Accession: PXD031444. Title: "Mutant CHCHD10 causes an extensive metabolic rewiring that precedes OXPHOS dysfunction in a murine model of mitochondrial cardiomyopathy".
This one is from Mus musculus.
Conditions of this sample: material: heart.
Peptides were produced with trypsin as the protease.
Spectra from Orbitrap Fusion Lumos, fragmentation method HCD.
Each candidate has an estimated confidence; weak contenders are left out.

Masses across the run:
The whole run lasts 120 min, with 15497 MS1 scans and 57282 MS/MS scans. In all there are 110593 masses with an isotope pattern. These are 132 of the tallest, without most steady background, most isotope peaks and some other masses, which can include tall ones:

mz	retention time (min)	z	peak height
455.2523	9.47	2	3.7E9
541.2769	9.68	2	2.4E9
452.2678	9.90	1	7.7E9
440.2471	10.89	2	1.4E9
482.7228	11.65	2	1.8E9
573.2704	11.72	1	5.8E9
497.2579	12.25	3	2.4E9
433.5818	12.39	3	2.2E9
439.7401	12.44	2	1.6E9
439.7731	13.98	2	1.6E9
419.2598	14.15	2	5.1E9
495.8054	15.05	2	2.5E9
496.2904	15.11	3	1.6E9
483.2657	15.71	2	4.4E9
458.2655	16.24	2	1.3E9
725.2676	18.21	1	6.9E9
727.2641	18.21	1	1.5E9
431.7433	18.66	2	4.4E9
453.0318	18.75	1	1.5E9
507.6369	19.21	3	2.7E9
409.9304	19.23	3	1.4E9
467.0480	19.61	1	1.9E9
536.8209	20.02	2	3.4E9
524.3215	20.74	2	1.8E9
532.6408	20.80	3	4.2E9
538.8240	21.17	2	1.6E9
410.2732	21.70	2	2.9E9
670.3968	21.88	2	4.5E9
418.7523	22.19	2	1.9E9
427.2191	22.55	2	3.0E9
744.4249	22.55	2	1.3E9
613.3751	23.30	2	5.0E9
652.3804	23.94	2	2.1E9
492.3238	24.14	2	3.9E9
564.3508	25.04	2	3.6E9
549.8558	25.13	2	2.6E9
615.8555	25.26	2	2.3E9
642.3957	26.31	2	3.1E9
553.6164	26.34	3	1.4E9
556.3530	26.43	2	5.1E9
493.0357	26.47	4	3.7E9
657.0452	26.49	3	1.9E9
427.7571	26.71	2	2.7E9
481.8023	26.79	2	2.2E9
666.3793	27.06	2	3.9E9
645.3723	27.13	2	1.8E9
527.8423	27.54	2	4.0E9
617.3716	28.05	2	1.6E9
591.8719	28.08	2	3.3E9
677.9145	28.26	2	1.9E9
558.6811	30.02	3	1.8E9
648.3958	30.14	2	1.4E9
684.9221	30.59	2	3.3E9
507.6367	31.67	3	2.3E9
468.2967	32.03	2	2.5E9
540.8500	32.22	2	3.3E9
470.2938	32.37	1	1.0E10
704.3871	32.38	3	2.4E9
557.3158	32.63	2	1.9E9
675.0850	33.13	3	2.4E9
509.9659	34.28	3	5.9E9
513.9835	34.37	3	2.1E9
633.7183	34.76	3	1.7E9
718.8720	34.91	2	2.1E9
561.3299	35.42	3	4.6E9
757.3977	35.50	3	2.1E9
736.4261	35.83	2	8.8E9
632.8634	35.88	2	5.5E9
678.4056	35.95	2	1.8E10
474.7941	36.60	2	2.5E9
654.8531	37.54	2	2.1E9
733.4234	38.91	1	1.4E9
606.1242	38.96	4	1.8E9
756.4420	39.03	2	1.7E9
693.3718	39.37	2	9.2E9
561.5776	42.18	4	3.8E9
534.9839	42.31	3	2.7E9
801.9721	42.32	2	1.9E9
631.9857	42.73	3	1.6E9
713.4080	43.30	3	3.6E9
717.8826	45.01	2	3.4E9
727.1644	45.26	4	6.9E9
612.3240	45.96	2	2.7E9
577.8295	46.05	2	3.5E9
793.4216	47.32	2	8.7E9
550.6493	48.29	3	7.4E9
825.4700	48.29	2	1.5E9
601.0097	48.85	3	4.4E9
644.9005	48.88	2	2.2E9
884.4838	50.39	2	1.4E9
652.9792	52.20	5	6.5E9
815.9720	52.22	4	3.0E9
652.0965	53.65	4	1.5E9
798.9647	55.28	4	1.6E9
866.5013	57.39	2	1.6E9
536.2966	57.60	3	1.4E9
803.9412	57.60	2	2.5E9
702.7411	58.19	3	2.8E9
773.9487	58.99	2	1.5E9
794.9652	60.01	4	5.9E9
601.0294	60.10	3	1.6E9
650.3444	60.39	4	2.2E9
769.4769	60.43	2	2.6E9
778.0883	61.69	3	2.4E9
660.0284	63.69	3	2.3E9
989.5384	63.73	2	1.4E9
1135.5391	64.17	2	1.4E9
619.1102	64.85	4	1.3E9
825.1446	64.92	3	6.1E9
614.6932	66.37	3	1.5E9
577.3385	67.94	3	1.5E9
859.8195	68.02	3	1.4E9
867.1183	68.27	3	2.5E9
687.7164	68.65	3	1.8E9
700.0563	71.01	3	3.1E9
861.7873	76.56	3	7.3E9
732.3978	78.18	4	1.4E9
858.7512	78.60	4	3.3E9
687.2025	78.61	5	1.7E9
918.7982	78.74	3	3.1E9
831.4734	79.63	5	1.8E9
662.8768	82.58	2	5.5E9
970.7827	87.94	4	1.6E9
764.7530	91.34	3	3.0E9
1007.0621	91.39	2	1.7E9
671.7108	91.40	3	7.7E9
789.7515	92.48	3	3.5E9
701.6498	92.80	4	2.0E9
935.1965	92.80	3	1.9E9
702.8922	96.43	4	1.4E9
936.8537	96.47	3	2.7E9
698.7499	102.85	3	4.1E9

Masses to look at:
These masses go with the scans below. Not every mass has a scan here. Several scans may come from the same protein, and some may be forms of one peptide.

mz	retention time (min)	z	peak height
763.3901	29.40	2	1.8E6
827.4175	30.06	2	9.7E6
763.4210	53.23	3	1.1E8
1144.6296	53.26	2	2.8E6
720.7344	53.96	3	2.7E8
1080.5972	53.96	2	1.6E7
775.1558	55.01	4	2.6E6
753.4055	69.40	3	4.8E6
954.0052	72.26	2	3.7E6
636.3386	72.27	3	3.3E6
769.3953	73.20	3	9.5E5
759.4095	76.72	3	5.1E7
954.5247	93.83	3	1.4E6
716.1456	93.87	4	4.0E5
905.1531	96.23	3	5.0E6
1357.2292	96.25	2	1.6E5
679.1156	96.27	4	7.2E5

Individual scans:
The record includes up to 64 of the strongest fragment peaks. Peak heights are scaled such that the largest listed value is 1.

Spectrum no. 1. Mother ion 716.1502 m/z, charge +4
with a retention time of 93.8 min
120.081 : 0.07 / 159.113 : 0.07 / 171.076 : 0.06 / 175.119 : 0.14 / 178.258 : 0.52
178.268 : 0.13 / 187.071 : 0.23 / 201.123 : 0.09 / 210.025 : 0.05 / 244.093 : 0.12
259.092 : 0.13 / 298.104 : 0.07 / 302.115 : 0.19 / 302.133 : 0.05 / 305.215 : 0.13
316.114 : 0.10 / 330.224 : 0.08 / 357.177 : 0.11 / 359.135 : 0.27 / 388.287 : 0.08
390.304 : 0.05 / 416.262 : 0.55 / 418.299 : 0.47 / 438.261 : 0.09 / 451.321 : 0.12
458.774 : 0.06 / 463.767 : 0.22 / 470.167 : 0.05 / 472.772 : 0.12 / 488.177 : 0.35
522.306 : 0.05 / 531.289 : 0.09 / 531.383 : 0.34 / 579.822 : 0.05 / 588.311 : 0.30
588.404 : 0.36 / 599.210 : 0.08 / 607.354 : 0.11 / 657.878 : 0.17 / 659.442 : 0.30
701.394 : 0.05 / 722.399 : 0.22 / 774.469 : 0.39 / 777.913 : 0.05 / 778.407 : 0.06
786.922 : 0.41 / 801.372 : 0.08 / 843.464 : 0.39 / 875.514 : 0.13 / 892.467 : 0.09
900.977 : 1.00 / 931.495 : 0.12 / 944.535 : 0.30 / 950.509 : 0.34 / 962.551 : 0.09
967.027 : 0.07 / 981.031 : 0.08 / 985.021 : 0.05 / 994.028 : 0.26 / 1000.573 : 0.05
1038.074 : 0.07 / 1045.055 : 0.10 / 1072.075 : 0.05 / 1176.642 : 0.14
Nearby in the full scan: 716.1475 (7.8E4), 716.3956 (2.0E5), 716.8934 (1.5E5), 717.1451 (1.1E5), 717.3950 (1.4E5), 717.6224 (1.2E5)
Fragment annotation:
175.119 → y1
416.262 → y4
531.289 → y5
588.311 → y6
701.394 → y7
1000.573 → y10
607.354 → y12 2+
657.878 → y13 2+
722.399 → y14 2+
786.922 → y15 2+
843.464 → y16 2+
900.977 → y17 2+
950.509 → y18 2+
994.028 → y19 2+
418.299 → b1
531.383 → b2
588.404 → b3
659.442 → b4
774.469 → b5
875.514 → b6
962.551 → b7
1176.642 → b9
931.495 → b15 2+
981.031 → b16 2+
777.913 → y15-H2O 2+
778.407 → y15-NH3 2+
892.467 → y17-NH3 2+
985.021 → y19-H2O 2+
944.535 → b7-H2O
1072.075 → b18-H2O 2+
390.304 → a1
187.071 → internal AD
201.123 → internal LS
244.093 → internal GAD
259.092 → internal EE
302.133 → internal SVD
357.177 → internal LGAD
305.215 → tag ion
Possible peptides:
1) [TMTpro]-ILGADTSVDLEETGRVLSIGDGIAR (90%)

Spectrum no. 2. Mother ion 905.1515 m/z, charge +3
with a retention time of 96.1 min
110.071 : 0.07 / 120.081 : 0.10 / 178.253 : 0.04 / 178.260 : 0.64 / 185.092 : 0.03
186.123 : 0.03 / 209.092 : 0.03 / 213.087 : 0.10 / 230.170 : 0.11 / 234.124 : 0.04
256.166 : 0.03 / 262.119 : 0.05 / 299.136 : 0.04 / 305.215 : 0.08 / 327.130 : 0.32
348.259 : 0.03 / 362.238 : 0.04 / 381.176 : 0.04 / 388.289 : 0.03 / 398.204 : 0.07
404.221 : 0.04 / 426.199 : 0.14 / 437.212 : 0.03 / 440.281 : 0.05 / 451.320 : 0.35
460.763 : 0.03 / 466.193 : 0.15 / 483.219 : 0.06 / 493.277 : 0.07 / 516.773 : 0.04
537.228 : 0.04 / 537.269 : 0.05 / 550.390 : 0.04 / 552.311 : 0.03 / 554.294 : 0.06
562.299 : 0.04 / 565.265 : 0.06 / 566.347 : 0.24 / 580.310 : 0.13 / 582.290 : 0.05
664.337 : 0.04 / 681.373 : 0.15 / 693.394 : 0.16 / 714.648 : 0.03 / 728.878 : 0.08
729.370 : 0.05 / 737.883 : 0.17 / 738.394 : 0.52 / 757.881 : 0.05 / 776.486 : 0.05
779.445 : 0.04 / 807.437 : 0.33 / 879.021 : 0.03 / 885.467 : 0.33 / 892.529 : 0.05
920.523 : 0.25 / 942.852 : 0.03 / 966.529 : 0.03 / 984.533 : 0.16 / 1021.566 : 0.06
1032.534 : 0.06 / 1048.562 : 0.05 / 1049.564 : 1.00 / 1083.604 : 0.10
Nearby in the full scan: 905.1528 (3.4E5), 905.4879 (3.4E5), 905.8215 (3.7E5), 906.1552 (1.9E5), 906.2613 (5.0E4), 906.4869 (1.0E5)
Fragment annotation:
451.320 → y1
566.347 → y2
681.373 → y3
738.394 → y4
885.467 → y5
984.533 → y6
1083.604 → y7
362.238 → b1
493.277 → b2
580.310 → b3
693.394 → b4
807.437 → b5
920.523 → b6
1049.564 → b7
966.529 → y6-H2O
562.299 → b3-H2O
1032.534 → b7-NH3
552.311 → a3
779.445 → a5
892.529 → a6
1021.566 → a7
185.092 → internal PD-CO
213.087 → internal PD
256.166 → internal VGV
327.130 → internal PDN
426.199 → internal PDNV
483.219 → internal PDNVG
582.290 → internal PDNVGV
120.081 → immonium F
305.215 → tag ion
Possible peptides:
1) [TMTpro]-GMSLNLEPDNVGVVVFGN[Deamidated]DK[TMTpro] (99%)

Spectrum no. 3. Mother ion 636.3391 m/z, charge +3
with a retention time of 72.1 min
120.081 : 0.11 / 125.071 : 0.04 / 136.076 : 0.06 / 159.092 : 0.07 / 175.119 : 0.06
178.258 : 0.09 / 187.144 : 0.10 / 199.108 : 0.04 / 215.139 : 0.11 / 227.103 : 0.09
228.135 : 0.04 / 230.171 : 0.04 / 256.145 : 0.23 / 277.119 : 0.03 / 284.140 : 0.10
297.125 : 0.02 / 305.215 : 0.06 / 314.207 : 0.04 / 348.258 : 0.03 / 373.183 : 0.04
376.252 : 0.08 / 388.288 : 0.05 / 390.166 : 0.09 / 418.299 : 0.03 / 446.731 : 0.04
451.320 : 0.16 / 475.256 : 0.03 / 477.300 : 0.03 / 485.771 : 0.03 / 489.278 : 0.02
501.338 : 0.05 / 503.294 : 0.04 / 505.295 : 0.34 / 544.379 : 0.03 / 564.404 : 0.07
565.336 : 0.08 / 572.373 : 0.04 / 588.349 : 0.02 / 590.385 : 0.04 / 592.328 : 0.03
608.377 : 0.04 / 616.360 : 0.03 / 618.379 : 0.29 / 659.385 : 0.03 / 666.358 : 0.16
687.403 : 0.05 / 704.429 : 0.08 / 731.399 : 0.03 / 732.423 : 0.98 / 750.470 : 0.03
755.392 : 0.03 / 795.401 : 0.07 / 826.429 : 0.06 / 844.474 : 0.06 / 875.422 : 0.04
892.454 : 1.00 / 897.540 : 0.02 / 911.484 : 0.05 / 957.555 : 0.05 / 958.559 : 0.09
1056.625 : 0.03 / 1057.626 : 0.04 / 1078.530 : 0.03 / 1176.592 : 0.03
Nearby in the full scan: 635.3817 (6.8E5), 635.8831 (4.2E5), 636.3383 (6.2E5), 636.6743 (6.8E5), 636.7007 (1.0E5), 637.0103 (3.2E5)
Fragment annotation:
175.119 → y1
503.294 → y4
666.358 → y5
795.401 → y6
892.454 → y7
446.731 → y7 2+
1078.530 → y8
376.252 → b1
505.295 → b2
618.379 → b3
732.423 → b4
373.183 → y3-NH3
875.422 → y7-NH3
348.258 → a1
477.300 → a2
590.385 → a3
704.429 → a4
199.108 → internal PE-CO
227.103 → internal PE
228.135 → internal LN
256.145 → internal PW-CO
284.140 → internal PW
390.166 → internal PEY
136.076 → immonium Y
159.092 → immonium W
305.215 → tag ion
Possible peptides:
1) [TMTpro]-AELNPWPEYINTR (99%)

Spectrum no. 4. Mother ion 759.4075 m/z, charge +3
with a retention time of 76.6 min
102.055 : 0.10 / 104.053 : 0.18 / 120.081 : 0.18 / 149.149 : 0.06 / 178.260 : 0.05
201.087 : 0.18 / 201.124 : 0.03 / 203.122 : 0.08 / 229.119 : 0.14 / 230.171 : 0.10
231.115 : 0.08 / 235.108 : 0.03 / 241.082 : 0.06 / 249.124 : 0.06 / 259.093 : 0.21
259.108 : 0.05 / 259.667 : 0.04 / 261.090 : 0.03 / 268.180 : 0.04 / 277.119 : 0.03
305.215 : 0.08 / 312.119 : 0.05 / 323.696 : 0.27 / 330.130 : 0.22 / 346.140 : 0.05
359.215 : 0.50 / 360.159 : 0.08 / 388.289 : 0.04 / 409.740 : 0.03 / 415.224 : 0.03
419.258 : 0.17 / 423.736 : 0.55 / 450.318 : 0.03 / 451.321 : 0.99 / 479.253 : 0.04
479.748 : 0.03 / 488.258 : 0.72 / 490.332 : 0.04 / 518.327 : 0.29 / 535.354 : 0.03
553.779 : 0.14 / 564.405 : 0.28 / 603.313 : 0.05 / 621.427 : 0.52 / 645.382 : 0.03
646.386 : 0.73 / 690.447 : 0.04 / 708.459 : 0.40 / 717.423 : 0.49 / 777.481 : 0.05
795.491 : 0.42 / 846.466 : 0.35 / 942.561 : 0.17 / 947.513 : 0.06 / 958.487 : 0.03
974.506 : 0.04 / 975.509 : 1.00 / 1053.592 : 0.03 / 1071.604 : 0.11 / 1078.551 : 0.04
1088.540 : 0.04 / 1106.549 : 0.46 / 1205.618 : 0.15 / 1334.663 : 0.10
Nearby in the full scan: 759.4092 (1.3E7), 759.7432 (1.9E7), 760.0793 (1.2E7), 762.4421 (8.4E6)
Fragment annotation:
451.321 → y1
564.405 → y2
621.427 → y3
708.459 → y4
795.491 → y5
942.561 → y6
1071.604 → y7
419.258 → b1
518.327 → b2
646.386 → b3
717.423 → b4
846.466 → b5
975.509 → b6
1106.549 → b7
1205.618 → b8
1334.663 → b9
690.447 → y4-H2O
777.481 → y5-H2O
1053.592 → y7-H2O
958.487 → b6-NH3
1088.540 → b7-H2O
490.332 → a2
947.513 → a6
1078.551 → a7
201.087 → internal AE
201.124 → internal VE-CO
203.122 → internal MV-CO
229.119 → internal VE
231.115 → internal MV
235.108 → internal FS
241.082 → internal EE-H2O
249.124 → internal EF-CO
259.093 → internal EE
259.108 → internal EF-H2O
261.090 → internal EM
277.119 → internal EF
312.119 → internal AEE-H2O
330.130 → internal AEE
360.159 → internal EMV
102.055 → immonium E
104.053 → immonium M
120.081 → immonium F
305.215 → tag ion
Possible peptides:
1) [TMTpro]-NVQAEEMVEFSSGLK[TMTpro] (99%)

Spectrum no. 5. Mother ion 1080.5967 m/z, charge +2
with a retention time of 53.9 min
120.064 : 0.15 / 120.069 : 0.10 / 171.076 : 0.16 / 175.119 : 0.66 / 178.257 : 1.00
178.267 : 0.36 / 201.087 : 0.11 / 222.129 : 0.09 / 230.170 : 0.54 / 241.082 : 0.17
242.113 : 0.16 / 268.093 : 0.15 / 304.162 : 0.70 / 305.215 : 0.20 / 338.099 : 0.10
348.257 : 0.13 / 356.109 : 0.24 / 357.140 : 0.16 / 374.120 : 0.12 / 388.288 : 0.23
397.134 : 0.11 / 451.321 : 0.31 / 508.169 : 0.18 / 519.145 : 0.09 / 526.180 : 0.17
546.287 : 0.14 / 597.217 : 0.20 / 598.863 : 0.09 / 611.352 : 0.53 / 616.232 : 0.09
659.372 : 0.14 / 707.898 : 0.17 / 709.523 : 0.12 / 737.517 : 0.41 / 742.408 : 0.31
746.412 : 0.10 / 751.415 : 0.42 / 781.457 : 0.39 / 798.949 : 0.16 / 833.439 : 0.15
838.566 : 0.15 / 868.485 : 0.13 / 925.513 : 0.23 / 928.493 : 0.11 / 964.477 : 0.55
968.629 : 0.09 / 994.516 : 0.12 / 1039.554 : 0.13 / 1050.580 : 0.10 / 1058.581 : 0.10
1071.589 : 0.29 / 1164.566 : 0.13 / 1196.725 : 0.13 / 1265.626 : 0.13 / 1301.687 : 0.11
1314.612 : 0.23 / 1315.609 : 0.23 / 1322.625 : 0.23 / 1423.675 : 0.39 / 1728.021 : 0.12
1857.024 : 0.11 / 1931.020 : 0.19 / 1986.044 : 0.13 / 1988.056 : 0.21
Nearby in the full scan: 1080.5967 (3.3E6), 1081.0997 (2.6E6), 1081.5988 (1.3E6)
Fragment annotation:
175.119 → y1
304.162 → y2
546.287 → y4
659.372 → y5
746.412 → y6
833.439 → y7
964.477 → y8
1164.566 → y10
1322.625 → y12
1423.675 → y13
737.517 → b1
838.566 → b2
1196.725 → b6
707.898 → b8 2+
751.415 → b9 2+
1857.024 → b12
742.408 → b9-H2O 2+
798.949 → b10-H2O 2+
709.523 → a1
1071.589 → p-H2O 2+
201.087 → internal AE
305.215 → tag ion
Possible peptides:
1) [TMTpro]-K[TMTpro]TGTAEMSSILEER (99%)

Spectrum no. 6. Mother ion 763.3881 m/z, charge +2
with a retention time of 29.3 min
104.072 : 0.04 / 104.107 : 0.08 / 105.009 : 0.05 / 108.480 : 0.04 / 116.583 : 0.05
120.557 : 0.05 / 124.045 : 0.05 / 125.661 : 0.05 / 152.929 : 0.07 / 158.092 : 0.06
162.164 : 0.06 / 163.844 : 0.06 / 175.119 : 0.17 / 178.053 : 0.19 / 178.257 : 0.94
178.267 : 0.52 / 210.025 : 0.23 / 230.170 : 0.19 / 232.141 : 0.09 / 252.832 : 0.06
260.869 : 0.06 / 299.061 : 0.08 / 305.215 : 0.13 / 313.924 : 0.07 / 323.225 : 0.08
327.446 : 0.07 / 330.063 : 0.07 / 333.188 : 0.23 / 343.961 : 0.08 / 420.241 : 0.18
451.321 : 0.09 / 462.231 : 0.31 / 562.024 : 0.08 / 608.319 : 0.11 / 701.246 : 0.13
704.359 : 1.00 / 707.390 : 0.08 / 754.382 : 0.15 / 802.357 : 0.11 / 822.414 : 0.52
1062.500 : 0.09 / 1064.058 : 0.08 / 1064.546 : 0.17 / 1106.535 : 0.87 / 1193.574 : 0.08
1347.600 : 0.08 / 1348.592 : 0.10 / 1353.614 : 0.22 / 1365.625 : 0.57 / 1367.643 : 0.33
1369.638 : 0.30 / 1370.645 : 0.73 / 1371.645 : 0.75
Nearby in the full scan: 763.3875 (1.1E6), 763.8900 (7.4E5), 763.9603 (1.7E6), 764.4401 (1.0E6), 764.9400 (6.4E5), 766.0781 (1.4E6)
Fragment annotation:
175.119 → y1
232.141 → y2
333.188 → y3
462.231 → y4
704.359 → y6
1106.535 → y10
420.241 → b1
608.319 → b3
707.390 → b4
822.414 → b5
1064.546 → b7
1193.574 → b8
158.092 → y1-NH3
802.357 → y7-NH3
754.382 → p-H2O 2+
305.215 → tag ion
Possible peptides:
1) [TMTpro]-DTSVDLEETGR (99%)

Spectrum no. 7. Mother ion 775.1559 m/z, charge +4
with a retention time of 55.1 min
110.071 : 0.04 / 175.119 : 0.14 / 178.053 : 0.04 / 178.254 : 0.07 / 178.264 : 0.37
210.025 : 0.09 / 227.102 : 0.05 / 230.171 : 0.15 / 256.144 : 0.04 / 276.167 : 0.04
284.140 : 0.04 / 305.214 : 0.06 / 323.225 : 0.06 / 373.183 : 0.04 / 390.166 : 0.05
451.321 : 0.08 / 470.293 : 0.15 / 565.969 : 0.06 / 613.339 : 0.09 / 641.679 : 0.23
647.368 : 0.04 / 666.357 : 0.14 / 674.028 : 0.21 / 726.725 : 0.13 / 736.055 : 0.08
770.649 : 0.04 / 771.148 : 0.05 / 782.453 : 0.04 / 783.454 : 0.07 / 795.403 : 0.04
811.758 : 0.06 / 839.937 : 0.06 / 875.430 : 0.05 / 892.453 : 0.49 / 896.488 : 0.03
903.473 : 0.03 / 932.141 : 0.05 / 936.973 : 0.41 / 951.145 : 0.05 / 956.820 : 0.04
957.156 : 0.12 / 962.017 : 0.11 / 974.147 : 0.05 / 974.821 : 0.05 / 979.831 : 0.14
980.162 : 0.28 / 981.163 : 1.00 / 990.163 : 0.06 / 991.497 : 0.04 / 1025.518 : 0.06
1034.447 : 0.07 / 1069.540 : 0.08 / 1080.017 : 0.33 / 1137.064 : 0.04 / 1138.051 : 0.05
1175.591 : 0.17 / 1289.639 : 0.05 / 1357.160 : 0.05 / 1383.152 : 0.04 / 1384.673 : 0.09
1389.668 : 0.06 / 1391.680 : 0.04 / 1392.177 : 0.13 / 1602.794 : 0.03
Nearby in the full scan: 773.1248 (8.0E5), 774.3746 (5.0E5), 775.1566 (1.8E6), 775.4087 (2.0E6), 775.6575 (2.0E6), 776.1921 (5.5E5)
Against scan 3, the neutral mass is about 1190.60 Da heavier. The peaks in common include that scan's y1, y5, y6 and y7.
Fragment annotation:
175.119 → y1
276.167 → y2
666.357 → y5
795.403 → y6
892.453 → y7
1175.591 → y9
1289.639 → y10
1602.794 → y13
936.973 → y16 2+
1080.017 → y20 2+
470.293 → b3 2+
613.339 → b7 2+
565.969 → b12 3+
962.017 → b14 2+
641.679 → b14 3+
674.028 → b15 3+
736.055 → b16 3+
903.473 → b20 3+
373.183 → y3-NH3
875.430 → y7-NH3
839.937 → b12-NH3 2+
896.488 → b13-NH3 2+
770.649 → p-H2O 4+
227.102 → internal PE
256.144 → internal PW-CO
284.140 → internal PW
390.166 → internal PEY
305.214 → tag ion
Possible peptides:
1) [TMTpro]-SK[TMTpro]DGGGDGGRAELNPWPEYINTR (99%)

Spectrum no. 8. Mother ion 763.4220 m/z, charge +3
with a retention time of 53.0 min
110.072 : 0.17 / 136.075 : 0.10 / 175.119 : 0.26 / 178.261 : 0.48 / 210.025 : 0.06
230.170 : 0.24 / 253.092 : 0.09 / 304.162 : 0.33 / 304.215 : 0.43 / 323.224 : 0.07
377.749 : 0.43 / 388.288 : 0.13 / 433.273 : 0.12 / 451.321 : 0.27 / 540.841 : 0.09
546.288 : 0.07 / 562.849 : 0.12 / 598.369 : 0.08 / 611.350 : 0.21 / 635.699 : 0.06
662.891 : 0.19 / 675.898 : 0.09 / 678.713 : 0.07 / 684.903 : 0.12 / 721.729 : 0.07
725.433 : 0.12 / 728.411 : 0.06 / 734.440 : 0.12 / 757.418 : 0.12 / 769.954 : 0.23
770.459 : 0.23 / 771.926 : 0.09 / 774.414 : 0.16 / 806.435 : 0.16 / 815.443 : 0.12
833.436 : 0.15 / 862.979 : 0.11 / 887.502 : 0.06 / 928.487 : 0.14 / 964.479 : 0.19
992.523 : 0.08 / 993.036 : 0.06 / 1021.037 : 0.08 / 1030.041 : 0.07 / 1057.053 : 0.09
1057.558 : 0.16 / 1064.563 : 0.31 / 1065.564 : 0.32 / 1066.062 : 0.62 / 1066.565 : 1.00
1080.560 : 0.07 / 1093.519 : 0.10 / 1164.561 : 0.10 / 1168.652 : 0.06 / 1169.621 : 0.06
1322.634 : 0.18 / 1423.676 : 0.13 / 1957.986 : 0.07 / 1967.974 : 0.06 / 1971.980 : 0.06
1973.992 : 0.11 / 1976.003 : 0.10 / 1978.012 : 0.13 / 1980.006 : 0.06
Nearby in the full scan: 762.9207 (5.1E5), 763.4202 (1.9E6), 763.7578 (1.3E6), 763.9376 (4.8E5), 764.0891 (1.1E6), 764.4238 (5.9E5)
Against scan 5, this peptide measures about 128.07 Da heavier. Recurring here: that scan's y1, y2, y4, y7, y8, y10, y12 and y13. Moved by the same mass, divided by the ion's charge: that scan's b8 2+ to 771.926 (b9 2+ here), b9 2+ to 815.443 (b10 2+ here).
Fragment annotation:
175.119 → y1
304.162 → y2
546.288 → y4
833.436 → y7
964.479 → y8
1093.519 → y9
1164.561 → y10
1322.634 → y12
1423.676 → y13
928.487 → y14 2+
433.273 → b1
562.849 → b5 2+
598.369 → b6 2+
662.891 → b7 2+
728.411 → b8 2+
771.926 → b9 2+
815.443 → b10 2+
806.435 → b10-H2O 2+
862.979 → b11-H2O 2+
757.418 → p-H2O 3+
Possible peptides:
1) [TMTpro]-QK[TMTpro]TGTAEMSSILEER (99%)

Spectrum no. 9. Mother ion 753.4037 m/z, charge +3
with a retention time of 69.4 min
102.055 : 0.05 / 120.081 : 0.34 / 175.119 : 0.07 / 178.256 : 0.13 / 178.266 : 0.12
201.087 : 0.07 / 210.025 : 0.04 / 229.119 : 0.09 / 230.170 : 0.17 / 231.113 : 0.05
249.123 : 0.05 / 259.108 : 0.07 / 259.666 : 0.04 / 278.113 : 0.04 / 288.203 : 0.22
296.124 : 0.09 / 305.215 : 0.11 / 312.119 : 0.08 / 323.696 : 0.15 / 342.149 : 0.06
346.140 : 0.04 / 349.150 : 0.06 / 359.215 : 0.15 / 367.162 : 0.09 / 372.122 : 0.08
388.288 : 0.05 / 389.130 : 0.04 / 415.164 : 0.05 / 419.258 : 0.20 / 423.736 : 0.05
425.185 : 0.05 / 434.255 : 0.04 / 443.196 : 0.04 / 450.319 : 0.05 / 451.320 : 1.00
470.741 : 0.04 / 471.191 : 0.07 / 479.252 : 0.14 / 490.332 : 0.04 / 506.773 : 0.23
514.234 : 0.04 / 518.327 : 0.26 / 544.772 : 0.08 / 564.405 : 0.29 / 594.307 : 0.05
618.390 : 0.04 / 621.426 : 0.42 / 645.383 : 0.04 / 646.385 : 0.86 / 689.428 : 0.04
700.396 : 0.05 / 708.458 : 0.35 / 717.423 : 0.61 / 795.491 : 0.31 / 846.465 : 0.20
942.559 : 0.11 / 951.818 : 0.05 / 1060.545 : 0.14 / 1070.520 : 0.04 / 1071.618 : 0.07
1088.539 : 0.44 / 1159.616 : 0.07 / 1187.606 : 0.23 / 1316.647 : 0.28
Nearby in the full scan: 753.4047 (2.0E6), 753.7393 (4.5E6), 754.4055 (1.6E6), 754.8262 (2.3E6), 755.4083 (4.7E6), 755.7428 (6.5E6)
Against scan 4, the neutral mass is about 18.01 Da lighter. The peaks in common include that scan's b4, b5, y1, y2, y3, y4, y5 and y6. Moved by the same mass: scan 4's b7 to 1088.539, b8 to 1187.606, b9 to 1316.647.
Fragment annotation:
451.320 → y1
564.405 → y2
621.426 → y3
708.458 → y4
795.491 → y5
942.559 → y6
419.258 → b1
518.327 → b2
646.385 → b3
717.423 → b4
846.465 → b5
1088.539 → b7
1187.606 → b8
1316.647 → b9
700.396 → b4-NH3
1070.520 → b7-H2O
490.332 → a2
618.390 → a3
689.428 → a4
1060.545 → a7
1159.616 → a8
201.087 → internal AE
229.119 → internal VE
312.119 → internal AEE[Dehydrated]
342.149 → internal E[Dehydrated]MV
372.122 → internal EE[Dehydrated]M
471.191 → internal EE[Dehydrated]MV
102.055 → immonium E
120.081 → immonium F
305.215 → tag ion
Possible peptides:
1) [TMTpro]-NVQAEE[Dehydrated]MVEFSSGLK[TMTpro] (90%)

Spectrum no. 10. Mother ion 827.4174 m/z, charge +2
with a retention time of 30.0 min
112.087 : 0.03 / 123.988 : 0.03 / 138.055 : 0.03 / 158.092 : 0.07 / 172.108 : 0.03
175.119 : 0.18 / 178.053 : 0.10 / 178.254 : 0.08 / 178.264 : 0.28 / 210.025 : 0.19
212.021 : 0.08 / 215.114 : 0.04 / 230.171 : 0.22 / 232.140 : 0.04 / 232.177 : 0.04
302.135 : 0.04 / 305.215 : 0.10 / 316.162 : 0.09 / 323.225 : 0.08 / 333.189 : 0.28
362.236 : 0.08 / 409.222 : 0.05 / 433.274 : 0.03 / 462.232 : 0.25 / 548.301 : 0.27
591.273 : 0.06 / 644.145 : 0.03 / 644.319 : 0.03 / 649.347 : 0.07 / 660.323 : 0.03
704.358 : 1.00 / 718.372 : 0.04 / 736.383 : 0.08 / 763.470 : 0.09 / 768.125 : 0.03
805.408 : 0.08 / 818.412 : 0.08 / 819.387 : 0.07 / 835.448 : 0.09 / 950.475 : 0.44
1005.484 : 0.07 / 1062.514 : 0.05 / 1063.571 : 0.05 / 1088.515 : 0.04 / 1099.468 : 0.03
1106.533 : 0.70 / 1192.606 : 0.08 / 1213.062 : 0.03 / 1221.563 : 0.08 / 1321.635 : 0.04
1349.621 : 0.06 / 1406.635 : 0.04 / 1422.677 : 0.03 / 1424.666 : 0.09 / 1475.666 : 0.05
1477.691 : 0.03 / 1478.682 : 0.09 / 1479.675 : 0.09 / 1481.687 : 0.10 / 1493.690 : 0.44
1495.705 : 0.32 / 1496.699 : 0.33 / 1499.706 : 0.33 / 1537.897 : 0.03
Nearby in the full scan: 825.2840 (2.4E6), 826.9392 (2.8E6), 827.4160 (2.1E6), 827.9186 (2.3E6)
Against scan 6, this peptide measures about 128.06 Da heavier. The peaks in common include scan 6's y1, y2, y3, y4, y6 and y10. Shifted by that mass: scan 6's b1 to 548.301 (b3 here), b3 to 736.383 (b5 here), b4 to 835.448 (b6 here), b5 to 950.475 (b7 here), b7 to 1192.606 (b9 here).
Fragment annotation:
175.119 → y1
232.140 → y2
333.189 → y3
462.232 → y4
591.273 → y5
704.358 → y6
819.387 → y7
1005.484 → y9
1106.533 → y10
1221.563 → y11
362.236 → b1
433.274 → b2
548.301 → b3
649.347 → b4
736.383 → b5
835.448 → b6
950.475 → b7
1192.606 → b9
1321.635 → b10
158.092 → y1-NH3
215.114 → y2-NH3
316.162 → y3-NH3
1088.515 → y10-H2O
718.372 → b5-H2O
818.412 → p-H2O 2+
302.135 → internal SVD
112.087 → immonium R-NH3
305.215 → tag ion
Possible peptides:
1) [TMTpro]-GADTSVDLEETGR (99%)

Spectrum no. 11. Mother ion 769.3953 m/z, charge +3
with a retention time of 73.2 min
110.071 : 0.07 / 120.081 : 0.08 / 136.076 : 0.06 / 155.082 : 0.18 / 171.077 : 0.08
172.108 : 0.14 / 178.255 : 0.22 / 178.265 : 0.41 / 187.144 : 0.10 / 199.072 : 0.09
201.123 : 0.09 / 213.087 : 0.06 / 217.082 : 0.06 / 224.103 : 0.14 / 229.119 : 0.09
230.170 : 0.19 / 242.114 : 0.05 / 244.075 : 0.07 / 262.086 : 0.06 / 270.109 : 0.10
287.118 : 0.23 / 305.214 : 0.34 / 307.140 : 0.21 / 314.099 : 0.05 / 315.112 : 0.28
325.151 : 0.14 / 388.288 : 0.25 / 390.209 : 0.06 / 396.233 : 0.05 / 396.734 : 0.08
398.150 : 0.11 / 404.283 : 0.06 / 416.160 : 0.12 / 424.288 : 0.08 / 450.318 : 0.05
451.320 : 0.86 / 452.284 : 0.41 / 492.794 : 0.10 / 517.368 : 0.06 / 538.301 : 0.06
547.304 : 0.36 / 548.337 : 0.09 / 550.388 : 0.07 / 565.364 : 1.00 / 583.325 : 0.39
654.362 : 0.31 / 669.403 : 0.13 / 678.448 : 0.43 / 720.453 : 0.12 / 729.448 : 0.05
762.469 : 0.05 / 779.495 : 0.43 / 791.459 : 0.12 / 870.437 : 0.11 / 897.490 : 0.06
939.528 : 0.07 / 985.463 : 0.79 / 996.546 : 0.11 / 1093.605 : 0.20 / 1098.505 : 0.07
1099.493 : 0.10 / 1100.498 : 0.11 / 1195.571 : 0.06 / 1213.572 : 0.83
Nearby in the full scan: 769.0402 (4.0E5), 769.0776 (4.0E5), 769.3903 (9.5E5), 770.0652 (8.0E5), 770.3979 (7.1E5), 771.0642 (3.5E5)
Fragment annotation:
451.320 → y1
565.364 → y2
678.448 → y3
779.495 → y4
939.528 → y5
996.546 → y6
1093.605 → y7
547.304 → y7 2+
452.284 → b1
583.325 → b2
654.362 → b3
870.437 → b5
985.463 → b6
1213.572 → b8
548.337 → y2-NH3
762.469 → y4-NH3
538.301 → y7-H2O 2+
1195.571 → b8-H2O
424.288 → a1
155.082 → internal PG
199.072 → internal DT-H2O
201.123 → internal DL-CO
213.087 → internal DP
217.082 → internal DT
229.119 → internal DL
244.075 → internal C[Carbamidomethyl]T-H2O
262.086 → internal C[Carbamidomethyl]T
270.109 → internal DPG
315.112 → internal PGC[Carbamidomethyl]
416.160 → internal PGC[Carbamidomethyl]T
120.081 → immonium F
305.214 → tag ion
Possible peptides:
1) [TMTpro]-FMADTDLDPGC[Carbamidomethyl]TLNK[TMTpro] (99%)

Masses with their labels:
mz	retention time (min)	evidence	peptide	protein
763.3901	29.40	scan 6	[TMTpro]-DTSVDLEETGR	Atp5f1a
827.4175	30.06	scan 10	[TMTpro]-GADTSVDLEETGR	Atp5f1a
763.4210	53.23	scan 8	[TMTpro]-QK[TMTpro]TGTAEMSSILEER	Atp5f1a
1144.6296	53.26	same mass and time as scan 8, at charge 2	[TMTpro]-QK[TMTpro]TGTAEMSSILEER	Atp5f1a
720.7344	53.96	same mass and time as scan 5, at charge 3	[TMTpro]-K[TMTpro]TGTAEMSSILEER	Atp5f1a
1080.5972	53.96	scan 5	[TMTpro]-K[TMTpro]TGTAEMSSILEER	Atp5f1a
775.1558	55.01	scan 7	[TMTpro]-SK[TMTpro]DGGGDGGRAELNPWPEYINTR	Tars1
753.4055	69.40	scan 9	[TMTpro]-NVQAEE[Dehydrated]MVEFSSGLK[TMTpro]	Atp5f1a
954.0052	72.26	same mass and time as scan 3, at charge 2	[TMTpro]-AELNPWPEYINTR	Tars1
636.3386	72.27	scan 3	[TMTpro]-AELNPWPEYINTR	Tars1
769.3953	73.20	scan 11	[TMTpro]-FMADTDLDPGC[Carbamidomethyl]TLNK[TMTpro]	Tars1
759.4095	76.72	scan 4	[TMTpro]-NVQAEEMVEFSSGLK[TMTpro]	Atp5f1a
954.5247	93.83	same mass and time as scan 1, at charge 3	[TMTpro]-ILGADTSVDLEETGRVLSIGDGIAR	Atp5f1a
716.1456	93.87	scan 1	[TMTpro]-ILGADTSVDLEETGRVLSIGDGIAR	Atp5f1a
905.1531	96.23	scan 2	[TMTpro]-GMSLNLEPDNVGVVVFGN[Deamidated]DK[TMTpro]	Atp5f1a
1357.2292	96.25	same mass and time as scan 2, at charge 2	[TMTpro]-GMSLNLEPDNVGVVVFGN[Deamidated]DK[TMTpro]	Atp5f1a
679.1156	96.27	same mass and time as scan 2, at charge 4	[TMTpro]-GMSLNLEPDNVGVVVFGN[Deamidated]DK[TMTpro]	Atp5f1a

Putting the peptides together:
- Scans 1, 2, 4, 5, 6, 8, 9 and 10: 7 peptides of ATP synthase F(1) complex subunit alpha, mitochondrial (Atp5f1a, Q03265). These scans cover residues 44-83 and 89-123 of its 553 residues.
- Scans 3, 7 and 11: 3 peptides of Threonine--tRNA ligase 1, cytoplasmic (Tars1, Q9D0R2). These scans cover residues 34-56 and 645-659 of its 722 residues.